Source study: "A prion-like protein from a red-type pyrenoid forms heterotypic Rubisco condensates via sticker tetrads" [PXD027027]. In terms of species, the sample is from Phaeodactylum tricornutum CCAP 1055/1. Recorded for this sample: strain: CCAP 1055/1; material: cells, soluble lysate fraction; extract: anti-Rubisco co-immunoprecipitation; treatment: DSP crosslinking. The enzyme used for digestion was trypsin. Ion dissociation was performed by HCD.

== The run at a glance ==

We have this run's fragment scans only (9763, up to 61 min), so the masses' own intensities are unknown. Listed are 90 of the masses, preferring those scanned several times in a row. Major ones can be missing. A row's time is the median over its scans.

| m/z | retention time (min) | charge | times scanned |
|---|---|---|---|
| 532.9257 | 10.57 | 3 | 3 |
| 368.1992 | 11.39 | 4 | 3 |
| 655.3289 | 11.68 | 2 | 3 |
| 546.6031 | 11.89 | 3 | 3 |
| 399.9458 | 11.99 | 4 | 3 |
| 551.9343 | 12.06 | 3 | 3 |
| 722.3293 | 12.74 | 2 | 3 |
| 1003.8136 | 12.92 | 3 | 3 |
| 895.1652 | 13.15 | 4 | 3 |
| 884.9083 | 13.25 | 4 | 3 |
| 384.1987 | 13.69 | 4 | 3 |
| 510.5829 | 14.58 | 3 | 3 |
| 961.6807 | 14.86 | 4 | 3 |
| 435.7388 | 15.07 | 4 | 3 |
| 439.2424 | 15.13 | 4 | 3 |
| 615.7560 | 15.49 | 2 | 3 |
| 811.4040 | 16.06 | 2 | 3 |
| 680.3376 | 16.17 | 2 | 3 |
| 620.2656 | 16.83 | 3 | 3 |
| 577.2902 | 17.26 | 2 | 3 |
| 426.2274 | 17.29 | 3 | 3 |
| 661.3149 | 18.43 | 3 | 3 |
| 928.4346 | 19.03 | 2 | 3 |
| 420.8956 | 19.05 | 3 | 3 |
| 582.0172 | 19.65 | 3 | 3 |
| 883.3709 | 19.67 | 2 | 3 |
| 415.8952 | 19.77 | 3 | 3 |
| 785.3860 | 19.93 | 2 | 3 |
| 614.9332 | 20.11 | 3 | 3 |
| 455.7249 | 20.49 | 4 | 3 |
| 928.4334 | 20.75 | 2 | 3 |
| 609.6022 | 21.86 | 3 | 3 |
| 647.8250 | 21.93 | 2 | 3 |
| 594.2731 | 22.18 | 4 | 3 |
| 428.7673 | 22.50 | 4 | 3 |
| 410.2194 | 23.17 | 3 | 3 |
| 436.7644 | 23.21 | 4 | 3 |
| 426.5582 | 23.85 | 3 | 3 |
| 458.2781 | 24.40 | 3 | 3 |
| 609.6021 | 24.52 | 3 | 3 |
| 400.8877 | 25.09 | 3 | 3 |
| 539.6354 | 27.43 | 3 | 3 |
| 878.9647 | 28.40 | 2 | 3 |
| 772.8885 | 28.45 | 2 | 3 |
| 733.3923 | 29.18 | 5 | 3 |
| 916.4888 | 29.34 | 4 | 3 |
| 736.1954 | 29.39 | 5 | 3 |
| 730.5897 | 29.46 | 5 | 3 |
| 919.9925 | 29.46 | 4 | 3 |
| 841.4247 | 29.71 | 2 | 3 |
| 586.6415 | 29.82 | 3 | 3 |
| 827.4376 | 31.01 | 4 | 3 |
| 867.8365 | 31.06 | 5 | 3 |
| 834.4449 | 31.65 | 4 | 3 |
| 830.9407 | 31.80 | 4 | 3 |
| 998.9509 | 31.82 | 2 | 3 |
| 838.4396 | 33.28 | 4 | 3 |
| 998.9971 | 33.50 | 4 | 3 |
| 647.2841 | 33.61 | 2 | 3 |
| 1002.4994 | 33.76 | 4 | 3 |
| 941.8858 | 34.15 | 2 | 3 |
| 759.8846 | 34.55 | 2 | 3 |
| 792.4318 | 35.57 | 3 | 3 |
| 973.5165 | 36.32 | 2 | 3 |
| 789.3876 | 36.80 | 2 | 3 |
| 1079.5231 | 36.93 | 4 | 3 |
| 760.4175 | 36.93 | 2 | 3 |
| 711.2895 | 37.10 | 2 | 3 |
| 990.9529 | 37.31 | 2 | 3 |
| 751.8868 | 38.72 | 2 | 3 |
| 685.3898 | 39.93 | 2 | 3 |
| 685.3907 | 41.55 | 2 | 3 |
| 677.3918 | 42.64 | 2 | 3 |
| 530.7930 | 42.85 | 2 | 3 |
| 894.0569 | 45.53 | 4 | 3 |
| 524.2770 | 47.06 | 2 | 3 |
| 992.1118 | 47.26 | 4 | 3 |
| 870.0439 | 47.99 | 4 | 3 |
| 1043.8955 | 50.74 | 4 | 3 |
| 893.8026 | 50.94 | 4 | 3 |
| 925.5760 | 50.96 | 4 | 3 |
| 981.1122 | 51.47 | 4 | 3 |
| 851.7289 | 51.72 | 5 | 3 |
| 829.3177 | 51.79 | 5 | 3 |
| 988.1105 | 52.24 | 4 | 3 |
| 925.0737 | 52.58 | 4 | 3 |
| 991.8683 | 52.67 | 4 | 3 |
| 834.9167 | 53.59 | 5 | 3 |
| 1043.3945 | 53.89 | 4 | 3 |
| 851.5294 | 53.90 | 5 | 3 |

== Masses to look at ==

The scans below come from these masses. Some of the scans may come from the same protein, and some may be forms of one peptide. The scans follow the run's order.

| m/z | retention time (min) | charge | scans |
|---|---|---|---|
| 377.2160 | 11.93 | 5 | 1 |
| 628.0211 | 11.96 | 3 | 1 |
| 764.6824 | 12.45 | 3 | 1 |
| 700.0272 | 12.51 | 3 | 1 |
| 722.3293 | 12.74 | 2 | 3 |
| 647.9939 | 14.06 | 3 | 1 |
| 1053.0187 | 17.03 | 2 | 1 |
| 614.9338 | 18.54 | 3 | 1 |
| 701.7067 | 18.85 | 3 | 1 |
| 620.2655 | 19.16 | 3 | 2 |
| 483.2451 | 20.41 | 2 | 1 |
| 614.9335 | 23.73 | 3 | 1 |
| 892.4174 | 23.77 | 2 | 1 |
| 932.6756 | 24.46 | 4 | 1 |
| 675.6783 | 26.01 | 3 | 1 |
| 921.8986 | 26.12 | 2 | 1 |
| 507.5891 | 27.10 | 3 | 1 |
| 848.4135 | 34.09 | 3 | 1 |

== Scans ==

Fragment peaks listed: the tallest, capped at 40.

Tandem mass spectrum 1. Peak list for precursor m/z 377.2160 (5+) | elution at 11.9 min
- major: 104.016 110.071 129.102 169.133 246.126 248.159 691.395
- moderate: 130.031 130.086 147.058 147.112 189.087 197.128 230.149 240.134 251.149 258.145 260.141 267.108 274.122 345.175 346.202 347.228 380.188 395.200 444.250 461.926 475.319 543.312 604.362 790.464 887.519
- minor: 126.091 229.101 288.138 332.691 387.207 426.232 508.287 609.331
Matches:
1. LC[Propionamide]VLHEKTPVSEKVTK (confidence 75%)
2. another sequence or form (confidence 25%)
Source protein: Albumin (ALB, P02769, Bos taurus), a common contaminant, if the peptide is right
Ion assignments: imm(H) 110.071; y1-H2O 129.102; y1-NH3 130.086; y1 147.112; y2-H2O 230.149; y2 248.159; a2 260.141; b2 288.138; int. SEK 345.175; y6²⁺ 346.202; y3 347.228; int. LHE 380.188; b3 387.207; int. HEK 395.200; y4 475.319; int. LHEK 508.287; y5 604.362; y6 691.395; y7 790.464; y8 887.519

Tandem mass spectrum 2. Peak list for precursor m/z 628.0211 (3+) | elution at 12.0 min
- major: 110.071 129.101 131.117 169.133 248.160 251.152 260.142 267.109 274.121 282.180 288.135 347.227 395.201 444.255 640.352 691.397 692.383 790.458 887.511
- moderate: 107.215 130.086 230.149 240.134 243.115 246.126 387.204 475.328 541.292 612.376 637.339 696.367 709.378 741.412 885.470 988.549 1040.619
Matches:
1. LC[Propionamide]VLHEKTPVSEKVTK (confidence 75%)
2. another sequence or form (confidence 25%)
Source protein: Albumin (ALB, P02769, Bos taurus), a common contaminant, if the peptide is right
Ion assignments: imm(H) 110.071; y1-H2O 129.101; y1-NH3 130.086; y2-H2O 230.149; int. C[Propionamide]V-CO 246.126; y2 248.160; a2 260.142; int. HE 267.109; int. C[Propionamide]V 274.121; b2 288.135; y3 347.227; b3 387.204; int. HEK 395.201; y8²⁺ 444.255; y4 475.328; int. PVSEK 541.292; b5 637.339; y6 691.397; y7 790.458; y8 887.511; y9 988.549

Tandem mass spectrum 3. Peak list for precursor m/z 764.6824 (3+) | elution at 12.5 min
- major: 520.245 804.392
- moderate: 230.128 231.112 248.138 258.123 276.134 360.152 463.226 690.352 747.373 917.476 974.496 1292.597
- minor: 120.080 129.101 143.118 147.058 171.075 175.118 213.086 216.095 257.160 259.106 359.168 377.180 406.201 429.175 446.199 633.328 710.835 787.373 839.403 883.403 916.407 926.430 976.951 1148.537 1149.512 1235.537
Matches:
1. QFTSSSSM[Oxidation]KGSC[Propionamide]GIGGGIGGGSSR (confidence 90%)
Ion assignments: imm(F) 120.080; y1 175.118; a2 248.138; b2-H2O 258.123; b2-NH3 259.106; b2 276.134; b3-H2O 359.168; b3-NH3 360.152; b3 377.180; y4 406.201; b4-H2O 446.199; y5 463.226; y6 520.245; y7 633.328; y8 690.352; y9 747.373; y10-NH3 787.373; y10 804.392; y11 917.476; y12 974.496; y13 1148.537; y15 1292.597

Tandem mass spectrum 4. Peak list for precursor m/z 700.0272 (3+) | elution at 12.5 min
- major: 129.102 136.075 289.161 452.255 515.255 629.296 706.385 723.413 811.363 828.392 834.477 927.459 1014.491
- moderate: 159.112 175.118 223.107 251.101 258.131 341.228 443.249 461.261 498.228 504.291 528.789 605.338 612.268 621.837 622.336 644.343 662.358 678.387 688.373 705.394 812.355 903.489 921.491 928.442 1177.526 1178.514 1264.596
Matches:
1. RIAYTTKSYSVQANPEGGR (confidence 99%)
Source protein: Multifunctional fusion protein (rbcS, A0T0E2)
Ion assignments: imm(Y) 136.075; y1 175.118; int. SY-CO 223.107; int. SY 251.101; y5²⁺ 258.131; y3 289.161; b3 341.228; b8-H2O²⁺ 452.255; b8²⁺ 461.261; y5-NH3 498.228; b4 504.291; y5 515.255; b5 605.338; y6-NH3 612.268; y6 629.296; a6 678.387; b6-H2O 688.373; b6 706.385; y8-NH3 811.363; y8 828.392; b7 834.477; y9 927.459; y10 1014.491; y12 1264.596

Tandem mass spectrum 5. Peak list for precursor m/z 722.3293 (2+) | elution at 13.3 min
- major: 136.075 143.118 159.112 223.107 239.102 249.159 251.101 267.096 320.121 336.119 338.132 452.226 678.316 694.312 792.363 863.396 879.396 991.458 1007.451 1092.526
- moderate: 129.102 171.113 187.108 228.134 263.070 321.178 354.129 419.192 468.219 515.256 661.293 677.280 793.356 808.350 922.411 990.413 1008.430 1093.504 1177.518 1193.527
Matches:
1. SYSVQANP[Oxidation]EGGRY (confidence 50%)
2. another sequence or form (confidence 50%)
Source protein: Multifunctional fusion protein (rbcS, A0T0E2), if the peptide is right
Ion assignments: imm(Y) 136.075; int. SV-CO 159.112; int. SV 187.108; a2 223.107; int. VQ 228.134; b2 251.101; b3-H2O 320.121; b3 338.132; b4-H2O 419.192; y4 452.226; y6-NH3 677.280; y6 694.312; y7 808.350; b8 863.396; y8 879.396; y9-NH3 990.413; y9 1007.451

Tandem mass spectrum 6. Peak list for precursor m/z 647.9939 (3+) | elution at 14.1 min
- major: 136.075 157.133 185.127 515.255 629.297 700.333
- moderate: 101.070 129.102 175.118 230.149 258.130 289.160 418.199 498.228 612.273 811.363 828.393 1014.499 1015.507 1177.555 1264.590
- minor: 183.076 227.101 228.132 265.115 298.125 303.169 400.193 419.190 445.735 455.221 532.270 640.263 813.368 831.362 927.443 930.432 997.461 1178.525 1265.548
Relative to scan 4, the neutral mass is about 156.10 Da lighter. Recurring here: scan 4's y1, y3, y5, y5²⁺, y6, y8, y10 and y12. Moved by the same mass: that scan's b3 to 185.127 (b2 here).
Matches:
1. IAYTTKSYSVQANPEGGR (confidence 99%)
Source protein: Multifunctional fusion protein (rbcS, A0T0E2)
Ion assignments: imm(Q) 101.070; imm(Y) 136.075; a2 157.133; y1 175.118; b2 185.127; int. PE 227.101; int. VQ 228.132; int. TK 230.149; y5²⁺ 258.130; int. YT 265.115; y3 289.160; y4-H2O 400.193; y4 418.199; y5-NH3 498.228; y5 515.255; b5-H2O 532.270; y6-NH3 612.273; y6 629.297; y7 700.333; y8-NH3 811.363; y8 828.393; y10-NH3 997.461; y10 1014.499; b9 1015.507; y11 1177.555; y12 1264.590

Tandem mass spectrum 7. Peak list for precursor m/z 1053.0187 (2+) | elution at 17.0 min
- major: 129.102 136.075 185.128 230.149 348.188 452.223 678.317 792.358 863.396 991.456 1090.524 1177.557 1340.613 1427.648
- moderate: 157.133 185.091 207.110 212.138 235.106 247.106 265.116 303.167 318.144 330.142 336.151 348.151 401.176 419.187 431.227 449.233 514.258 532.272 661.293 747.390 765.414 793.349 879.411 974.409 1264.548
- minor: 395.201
Against scan 6, the neutral mass is about 163.06 Da heavier. The peaks in common include scan 6's b2. Moved by the same mass: scan 6's y3 to 452.223 (y4 here), y5 to 678.317 (y6 here), y6 to 792.358 (y7 here), y7 to 863.396 (y8 here), y8 to 991.456 (y9 here).
Matches:
1. IAYTTKSYSVQANPEGGRY (confidence 99%)
Source protein: Multifunctional fusion protein (rbcS, A0T0E2)
Ion assignments: imm(Y) 136.075; a2 157.133; b2 185.128; int. AY-CO 207.110; int. TK-H2O 212.138; int. TK 230.149; int. AY 235.106; int. YT-H2O 247.106; int. YT 265.116; int. AYT-H2O 318.144; int. AYT 336.151; b3 348.188; y3 395.201; b4-H2O 431.227; b4 449.233; y4 452.223; b5-H2O 532.272; y6-NH3 661.293; y6 678.317; b7-H2O 747.390; b7 765.414; y7 792.358; y8 863.396; y16²⁺ 879.411; y9 991.456; y10 1090.524; y11 1177.557; y12 1340.613; y13 1427.648

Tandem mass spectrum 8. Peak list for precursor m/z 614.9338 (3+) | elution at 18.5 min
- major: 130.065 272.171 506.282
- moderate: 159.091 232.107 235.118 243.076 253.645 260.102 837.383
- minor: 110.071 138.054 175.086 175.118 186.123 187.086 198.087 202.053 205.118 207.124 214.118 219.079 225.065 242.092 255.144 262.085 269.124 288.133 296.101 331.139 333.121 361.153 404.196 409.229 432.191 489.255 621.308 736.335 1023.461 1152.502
Matches:
1. GW[Oxidation]AM[Oxidation]NVEWTDDPHPR (confidence 75%)
2. another sequence or form (confidence 25%)
Source protein: Multifunctional fusion protein (rbcS, A0T0E2), if the peptide is right
Ion assignments: imm(H) 110.071; imm(W) 159.091; y1 175.118; int. NV-CO 186.123; y3²⁺ 205.118; int. PH-CO 207.124; int. NV 214.118; int. AM[Oxidation] 219.079; a2 232.107; int. PH 235.118; b2-H2O 242.092; y4²⁺ 253.645; y2-NH3 255.144; b2 260.102; int. M[Oxidation]N 262.085; y2 272.171; int. WT 288.133; b3 331.139; int. AM[Oxidation]N 333.121; int. M[Oxidation]NV 361.153; y3 409.229; int. AM[Oxidation]NV 432.191; y4-NH3 489.255; y4 506.282; y5 621.308; y6 736.335; y7 837.383; y8 1023.461; y9 1152.502

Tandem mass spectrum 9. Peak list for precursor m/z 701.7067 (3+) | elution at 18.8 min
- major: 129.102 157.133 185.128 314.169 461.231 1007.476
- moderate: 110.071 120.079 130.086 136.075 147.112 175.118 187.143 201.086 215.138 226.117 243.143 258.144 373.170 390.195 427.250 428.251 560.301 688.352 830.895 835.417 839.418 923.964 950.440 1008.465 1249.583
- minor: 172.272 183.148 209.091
Matches:
1. IAELKEAVNKGDFGAVANEK (confidence 99%)
Source protein: Photosystem II Psb31 protein domain-containing protein (PHATRDRAFT_46529, B7G1J1)
Ion assignments: imm(F) 120.079; y1-H2O 129.102; y1-NH3 130.086; y1 147.112; a2 157.133; b2 185.128; int. AE 201.086; int. NK 243.143; y2-H2O 258.144; b3 314.169; y3-NH3 373.170; y3 390.195; b4 427.250; y4 461.231; y5 560.301; y7 688.352; y8 835.417; y9 950.440; y10 1007.476; y12 1249.583

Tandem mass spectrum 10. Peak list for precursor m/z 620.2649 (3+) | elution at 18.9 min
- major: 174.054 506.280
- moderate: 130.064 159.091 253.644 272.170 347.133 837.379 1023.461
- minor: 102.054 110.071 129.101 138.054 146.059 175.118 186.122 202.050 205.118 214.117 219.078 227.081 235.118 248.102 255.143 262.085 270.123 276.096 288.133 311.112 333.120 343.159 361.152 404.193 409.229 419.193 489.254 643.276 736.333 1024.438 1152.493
Matches:
1. GW[Dioxidation]AM[Oxidation]NVEWTDDPHPR (confidence 85%)
2. another sequence or form (confidence 15%)
Source protein: Multifunctional fusion protein (rbcS, A0T0E2)
Ion assignments: imm(E) 102.054; imm(H) 110.071; imm(W) 159.091; y1 175.118; int. NV-CO 186.122; y3²⁺ 205.118; int. NV 214.117; int. AM[Oxidation] 219.078; int. PH 235.118; a2 248.102; y4²⁺ 253.644; y2-NH3 255.143; int. M[Oxidation]N 262.085; int. WT-H2O 270.123; y2 272.170; b2 276.096; int. WT 288.133; int. AM[Oxidation]N 333.120; int. NVE 343.159; b3 347.133; int. M[Oxidation]NV 361.152; y3 409.229; y7²⁺ 419.193; y4-NH3 489.254; y4 506.280; b6-CH4SO 643.276; y6 736.333; y7 837.379; y8 1023.461; y9 1152.493

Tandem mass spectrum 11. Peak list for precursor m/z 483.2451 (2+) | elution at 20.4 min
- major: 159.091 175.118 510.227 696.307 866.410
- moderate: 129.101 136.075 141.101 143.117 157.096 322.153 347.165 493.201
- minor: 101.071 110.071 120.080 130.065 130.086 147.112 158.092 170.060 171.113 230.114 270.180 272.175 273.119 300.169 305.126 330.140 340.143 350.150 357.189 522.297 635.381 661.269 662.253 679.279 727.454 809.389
Matches:
1. VGIWYGDR (confidence 99%)
Source protein: NmrA-like domain-containing protein (PHATRDRAFT_49151, B7G9N5)
Ion assignments: a2 129.101; imm(Y) 136.075; int. GI-CO 143.117; b2 157.096; y1-NH3 158.092; imm(W) 159.091; int. GI 171.113; y1 175.118; b3 270.180; int. IW-CO 272.175; y2-NH3 273.119; int. IW 300.169; int. WY-CO 322.153; y3-NH3 330.140; y5-NH3²⁺ 340.143; y3 347.165; int. WY 350.150; int. GIW 357.189; y4-NH3 493.201; y4 510.227; y5-NH3 679.279; y5 696.307; y6 809.389; y7 866.410

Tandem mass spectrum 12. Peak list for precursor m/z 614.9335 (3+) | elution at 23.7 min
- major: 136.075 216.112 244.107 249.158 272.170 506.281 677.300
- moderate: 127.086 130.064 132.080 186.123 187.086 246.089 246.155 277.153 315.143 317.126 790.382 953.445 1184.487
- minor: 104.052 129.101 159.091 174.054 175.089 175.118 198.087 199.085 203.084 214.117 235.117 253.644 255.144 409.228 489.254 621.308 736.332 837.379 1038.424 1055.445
Compared with scan 10, the neutral mass is about 15.99 Da lighter. Recurring here: that scan's y1, y2, y3, y4, y4²⁺, y6 and y7.
Matches:
1. GWAMNVEW[Dioxidation]TDDPHPR (confidence 90%)
Source protein: Multifunctional fusion protein (rbcS, A0T0E2)
Ion assignments: imm(M) 104.052; imm(W) 159.091; int. AM-CO 175.089; y1 175.118; int. NV-CO 186.123; int. AM 203.084; int. NV 214.117; a2 216.112; int. PH 235.117; b2 244.107; int. MN 246.089; y4²⁺ 253.644; y2-NH3 255.144; y2 272.170; b3 315.143; int. AMN 317.126; y3 409.228; y4-NH3 489.254; y4 506.281; y5 621.308; y6 736.332; y7 837.379; y8-NH3 1038.424; y8 1055.445; y9 1184.487

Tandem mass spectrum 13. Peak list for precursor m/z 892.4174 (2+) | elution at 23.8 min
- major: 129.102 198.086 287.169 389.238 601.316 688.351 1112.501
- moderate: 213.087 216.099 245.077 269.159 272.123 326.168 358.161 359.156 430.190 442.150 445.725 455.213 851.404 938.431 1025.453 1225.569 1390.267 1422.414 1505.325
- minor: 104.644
Matches:
1. ASGVDELSSSYSPDLEK (confidence 99%)
Source protein: NmrA-like domain-containing protein (PHATRDRAFT_49151, B7G9N5)
Ion assignments: y1-H2O 129.102; b3-H2O 198.086; int. PD 213.087; b3 216.099; int. DE 245.077; int. GVD 272.123; int. PDL 326.168; int. DEL 358.161; int. SGVD 359.156; y3 389.238; b5 430.190; int. PDLE 455.213; y5 601.316; y6 688.351; y7 851.404; y8 938.431; y9 1025.453; y10 1112.501; y11 1225.569

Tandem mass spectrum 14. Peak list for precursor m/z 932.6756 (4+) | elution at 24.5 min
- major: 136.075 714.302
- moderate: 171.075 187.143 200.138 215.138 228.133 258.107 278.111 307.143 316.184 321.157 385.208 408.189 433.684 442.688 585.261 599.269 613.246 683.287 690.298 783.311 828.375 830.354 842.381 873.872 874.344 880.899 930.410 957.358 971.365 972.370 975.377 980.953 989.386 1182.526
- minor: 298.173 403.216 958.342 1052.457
Matches:
1. TPQNSADC[Carbamidomethyl]TYNLSSTLTLTSTQYNSHKEYTC[Propionamide]K (confidence 40%)
2. another sequence or form (confidence 60%)
Ion assignments: imm(Y) 136.075; int. TLT-H2O 298.173; int. TLT 316.184; y2 321.157; int. STLT 403.216; y4 585.261; b6 599.269; b7 714.302; y13²⁺ 830.354; b8 874.344; y14²⁺ 880.899; b9-H2O 957.358; b9-NH3 958.342; b9 975.377

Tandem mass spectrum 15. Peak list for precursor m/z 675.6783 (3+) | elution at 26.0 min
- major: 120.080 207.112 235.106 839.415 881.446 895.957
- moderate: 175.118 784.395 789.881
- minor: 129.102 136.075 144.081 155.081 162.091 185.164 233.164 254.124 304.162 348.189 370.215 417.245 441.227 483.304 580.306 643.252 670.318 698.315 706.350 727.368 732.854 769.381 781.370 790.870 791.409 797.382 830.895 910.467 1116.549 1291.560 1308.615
Matches:
1. SFIVNRPSNEPGFYLER (confidence 99%)
Source protein: Multifunctional fusion protein (rbcS, A0T0E2)
Ion assignments: imm(F) 120.080; imm(Y) 136.075; int. PG 155.081; y1 175.118; a2 207.112; b2 235.106; y2 304.162; b3 348.189; int. VNR 370.215; y3 417.245; y7²⁺ 441.227; int. IVNR 483.304; y4 580.306; y5 727.368; y12²⁺ 732.854; y13-NH3²⁺ 781.370; y6 784.395; y13²⁺ 789.881; y14-NH3²⁺ 830.895; y14²⁺ 839.415; y7 881.446; y15²⁺ 895.957; y11 1308.615

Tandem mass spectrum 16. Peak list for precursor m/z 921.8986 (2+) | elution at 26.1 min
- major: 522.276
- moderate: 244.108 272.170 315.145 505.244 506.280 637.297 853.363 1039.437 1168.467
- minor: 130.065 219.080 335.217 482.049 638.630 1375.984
Matches:
1. GWAM[Oxidation]NVEWTDDP[Oxidation]HPR (confidence 25%)
2. GWAM[Oxidation]NVEWTDDPH[Oxidation]PR (confidence 10%)
3. another sequence or form (confidence 65%)
Source protein: Multifunctional fusion protein (rbcS, A0T0E2), if the peptide is right
Ion assignments for the leading candidate: int. AM[Oxidation] 219.080; b2 244.108; y2 272.170; b3 315.145; y4-NH3 505.244; y4 522.276; y5 637.297; y7 853.363; y8 1039.437

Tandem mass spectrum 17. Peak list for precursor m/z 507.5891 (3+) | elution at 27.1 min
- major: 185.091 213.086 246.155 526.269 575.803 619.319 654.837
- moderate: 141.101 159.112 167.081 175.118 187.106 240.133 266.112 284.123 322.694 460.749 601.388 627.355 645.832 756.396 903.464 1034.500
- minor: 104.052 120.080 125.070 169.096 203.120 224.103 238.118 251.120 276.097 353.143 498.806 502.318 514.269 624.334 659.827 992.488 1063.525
Matches:
1. DPASVMFELREAR (confidence 99%)
Source protein: Multifunctional fusion protein (rbcS, A0T0E2)
Ion assignments: imm(M) 104.052; imm(F) 120.080; int. PA-CO 141.101; int. SV-CO 159.112; int. PA 169.096; y1 175.118; a2 185.091; int. SV 187.106; b2 213.086; y2 246.155; b3-H2O 266.112; b3 284.123; y5²⁺ 322.694; b4-H2O 353.143; y7²⁺ 460.749; y4-NH3 514.269; y8²⁺ 526.269; y9²⁺ 575.803; y10²⁺ 619.319; y5-NH3 627.355; y11-H2O²⁺ 645.832; y11²⁺ 654.837; y6-NH3 756.396; y7-NH3 903.464; y8-NH3 1034.500

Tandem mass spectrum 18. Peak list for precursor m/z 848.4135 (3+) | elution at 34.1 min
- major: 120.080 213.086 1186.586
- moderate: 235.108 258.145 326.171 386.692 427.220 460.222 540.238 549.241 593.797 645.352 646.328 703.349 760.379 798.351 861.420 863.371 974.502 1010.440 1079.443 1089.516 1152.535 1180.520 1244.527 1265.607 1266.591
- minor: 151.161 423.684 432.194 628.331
Matches:
1. M[Oxidation]RLTQGC[Carbamidomethyl]FSFLPDLTDQQIEK (confidence 99%)
Source protein: Multifunctional fusion protein (rbcS, A0T0E2)
Ion assignments: imm(F) 120.080; int. PD 213.086; int. FS 235.108; y2-H2O 258.145; int. LPD 326.171; b7-NH3²⁺ 423.684; b7²⁺ 432.194; b9-H2O²⁺ 540.238; b9²⁺ 549.241; y10²⁺ 593.797; y5-NH3 628.331; y5 645.352; b5 646.328; b6 703.349; y6 760.379; y7 861.420; b7 863.371; y8 974.502; b8 1010.440; y9 1089.516; y10 1186.586; b10 1244.527

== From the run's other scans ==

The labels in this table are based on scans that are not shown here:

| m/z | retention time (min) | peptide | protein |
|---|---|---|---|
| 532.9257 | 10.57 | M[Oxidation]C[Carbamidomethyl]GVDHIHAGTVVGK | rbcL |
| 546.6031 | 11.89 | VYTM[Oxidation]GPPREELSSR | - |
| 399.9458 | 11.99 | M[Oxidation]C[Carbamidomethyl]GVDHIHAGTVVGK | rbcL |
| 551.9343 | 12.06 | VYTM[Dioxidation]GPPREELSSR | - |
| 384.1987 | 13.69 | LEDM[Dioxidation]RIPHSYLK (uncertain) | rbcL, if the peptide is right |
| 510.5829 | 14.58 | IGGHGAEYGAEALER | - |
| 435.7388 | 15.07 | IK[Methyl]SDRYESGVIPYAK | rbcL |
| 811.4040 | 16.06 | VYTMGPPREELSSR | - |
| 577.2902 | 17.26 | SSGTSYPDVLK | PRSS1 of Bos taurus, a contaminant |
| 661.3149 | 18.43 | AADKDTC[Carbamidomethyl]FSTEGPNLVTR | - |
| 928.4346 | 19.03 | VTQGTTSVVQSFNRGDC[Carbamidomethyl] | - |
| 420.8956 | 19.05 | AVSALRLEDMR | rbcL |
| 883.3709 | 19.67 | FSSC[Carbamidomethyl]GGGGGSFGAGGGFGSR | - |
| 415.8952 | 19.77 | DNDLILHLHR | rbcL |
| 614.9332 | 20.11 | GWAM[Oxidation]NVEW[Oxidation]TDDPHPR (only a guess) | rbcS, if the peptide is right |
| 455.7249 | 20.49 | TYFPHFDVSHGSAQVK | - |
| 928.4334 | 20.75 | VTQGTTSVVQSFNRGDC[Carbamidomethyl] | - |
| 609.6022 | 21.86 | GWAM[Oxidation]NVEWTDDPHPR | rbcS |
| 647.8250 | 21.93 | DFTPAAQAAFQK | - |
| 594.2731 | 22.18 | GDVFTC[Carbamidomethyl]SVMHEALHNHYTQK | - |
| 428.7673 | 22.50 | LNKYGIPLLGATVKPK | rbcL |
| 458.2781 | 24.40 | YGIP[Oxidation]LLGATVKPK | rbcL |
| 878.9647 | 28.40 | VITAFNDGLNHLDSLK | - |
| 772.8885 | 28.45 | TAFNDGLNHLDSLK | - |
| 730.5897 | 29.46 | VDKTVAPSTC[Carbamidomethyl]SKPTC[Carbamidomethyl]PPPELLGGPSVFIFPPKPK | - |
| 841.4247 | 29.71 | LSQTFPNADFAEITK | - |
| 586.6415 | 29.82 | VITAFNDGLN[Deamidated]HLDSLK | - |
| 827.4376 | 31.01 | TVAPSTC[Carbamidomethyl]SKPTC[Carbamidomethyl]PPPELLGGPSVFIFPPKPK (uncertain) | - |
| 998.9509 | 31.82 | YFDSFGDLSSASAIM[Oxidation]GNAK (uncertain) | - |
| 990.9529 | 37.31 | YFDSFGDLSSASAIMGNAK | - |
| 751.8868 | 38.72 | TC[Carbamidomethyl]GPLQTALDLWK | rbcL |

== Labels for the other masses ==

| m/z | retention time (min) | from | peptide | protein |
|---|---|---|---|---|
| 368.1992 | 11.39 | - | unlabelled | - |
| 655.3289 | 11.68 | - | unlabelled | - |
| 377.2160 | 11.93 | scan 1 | LC[Propionamide]VLHEKTPVSEKVTK (uncertain) | ALB of Bos taurus, a contaminant, if the peptide is right |
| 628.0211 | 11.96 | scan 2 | LC[Propionamide]VLHEKTPVSEKVTK (uncertain) | ALB of Bos taurus, a contaminant, if the peptide is right |
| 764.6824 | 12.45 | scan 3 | QFTSSSSM[Oxidation]KGSC[Propionamide]GIGGGIGGGSSR | - |
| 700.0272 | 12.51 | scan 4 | RIAYTTKSYSVQANPEGGR | rbcS |
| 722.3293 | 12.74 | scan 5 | SYSVQANP[Oxidation]EGGRY (uncertain) | rbcS, if the peptide is right |
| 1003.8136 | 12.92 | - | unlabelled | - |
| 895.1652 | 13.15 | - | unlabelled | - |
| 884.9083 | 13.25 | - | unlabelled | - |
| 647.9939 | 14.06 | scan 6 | IAYTTKSYSVQANPEGGR | rbcS |
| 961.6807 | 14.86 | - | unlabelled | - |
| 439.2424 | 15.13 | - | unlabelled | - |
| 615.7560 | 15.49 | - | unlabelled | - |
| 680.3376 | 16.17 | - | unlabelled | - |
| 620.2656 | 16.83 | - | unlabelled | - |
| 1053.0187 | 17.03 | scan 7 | IAYTTKSYSVQANPEGGRY | rbcS |
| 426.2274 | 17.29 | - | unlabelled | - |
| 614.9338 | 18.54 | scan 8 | GW[Oxidation]AM[Oxidation]NVEWTDDPHPR (uncertain) | rbcS, if the peptide is right |
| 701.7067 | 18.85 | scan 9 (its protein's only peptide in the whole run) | IAELKEAVNKGDFGAVANEK | Photosystem II Psb31 protein domain-containing protein (B7G1J1) (rests on one peptide) |
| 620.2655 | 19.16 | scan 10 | GW[Dioxidation]AM[Oxidation]NVEWTDDPHPR | rbcS |
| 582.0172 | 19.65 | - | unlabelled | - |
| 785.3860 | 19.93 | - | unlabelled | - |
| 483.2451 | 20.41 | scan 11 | VGIWYGDR | NmrA-like domain-containing protein (B7G9N5) |
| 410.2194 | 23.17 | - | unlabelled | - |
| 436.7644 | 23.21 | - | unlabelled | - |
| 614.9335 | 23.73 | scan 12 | GWAMNVEW[Dioxidation]TDDPHPR | rbcS |
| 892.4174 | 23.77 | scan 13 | ASGVDELSSSYSPDLEK | NmrA-like domain-containing protein (B7G9N5) |
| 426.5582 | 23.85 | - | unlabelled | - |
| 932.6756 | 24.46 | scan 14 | TPQNSADC[Carbamidomethyl]TYNLSSTLTLTSTQYNSHKEYTC[Propionamide]K (only a guess) | - |
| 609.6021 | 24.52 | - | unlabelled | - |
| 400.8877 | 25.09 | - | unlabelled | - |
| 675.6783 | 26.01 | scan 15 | SFIVNRPSNEPGFYLER | rbcS |
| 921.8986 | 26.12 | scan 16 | GWAM[Oxidation]NVEWTDDP[Oxidation]HPR (only a guess) | rbcS, if the peptide is right |
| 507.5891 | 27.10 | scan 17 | DPASVMFELREAR | rbcS |
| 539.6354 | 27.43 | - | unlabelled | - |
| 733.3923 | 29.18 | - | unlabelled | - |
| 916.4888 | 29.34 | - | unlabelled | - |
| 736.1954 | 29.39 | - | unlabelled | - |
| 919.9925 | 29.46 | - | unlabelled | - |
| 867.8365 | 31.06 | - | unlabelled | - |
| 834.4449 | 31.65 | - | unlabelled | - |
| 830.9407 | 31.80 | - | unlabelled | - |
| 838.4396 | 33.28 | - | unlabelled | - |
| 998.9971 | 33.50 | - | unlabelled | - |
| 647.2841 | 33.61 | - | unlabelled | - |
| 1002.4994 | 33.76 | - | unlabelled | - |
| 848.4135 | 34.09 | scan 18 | M[Oxidation]RLTQGC[Carbamidomethyl]FSFLPDLTDQQIEK | rbcS |
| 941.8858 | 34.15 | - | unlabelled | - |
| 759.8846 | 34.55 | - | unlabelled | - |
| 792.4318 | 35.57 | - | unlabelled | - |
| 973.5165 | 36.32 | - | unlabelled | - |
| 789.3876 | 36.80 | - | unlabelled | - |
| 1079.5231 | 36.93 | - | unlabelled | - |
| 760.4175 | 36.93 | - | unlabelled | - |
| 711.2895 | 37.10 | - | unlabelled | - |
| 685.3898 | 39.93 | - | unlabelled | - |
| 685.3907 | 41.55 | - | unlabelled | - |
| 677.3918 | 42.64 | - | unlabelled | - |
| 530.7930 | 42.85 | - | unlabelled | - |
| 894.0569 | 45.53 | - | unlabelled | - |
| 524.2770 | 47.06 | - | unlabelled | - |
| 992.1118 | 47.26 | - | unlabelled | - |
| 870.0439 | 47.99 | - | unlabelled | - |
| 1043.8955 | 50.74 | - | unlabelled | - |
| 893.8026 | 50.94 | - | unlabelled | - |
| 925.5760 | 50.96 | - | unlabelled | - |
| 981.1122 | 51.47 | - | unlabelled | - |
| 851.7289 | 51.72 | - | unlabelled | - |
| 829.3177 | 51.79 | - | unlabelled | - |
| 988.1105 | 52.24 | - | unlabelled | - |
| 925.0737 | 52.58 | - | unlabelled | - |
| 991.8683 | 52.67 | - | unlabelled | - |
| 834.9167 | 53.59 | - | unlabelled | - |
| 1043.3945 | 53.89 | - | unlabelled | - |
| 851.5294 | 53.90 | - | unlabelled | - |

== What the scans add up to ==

- Scans 4, 6, 7, 10, 12, 15, 17 and 18: 7 peptides of Multifunctional fusion protein (rbcS, A0T0E2). These scans cover residues 1-21, 30-44, 60-72, 97-113 and 120-139 of its 139 residues. Scans 5, 8 and 16 may belong here too.
- Scans 11 and 13: 2 peptides of NmrA-like domain-containing protein (PHATRDRAFT_49151, B7G9N5). These scans cover residues 57-64 and 303-319 of its 345 residues.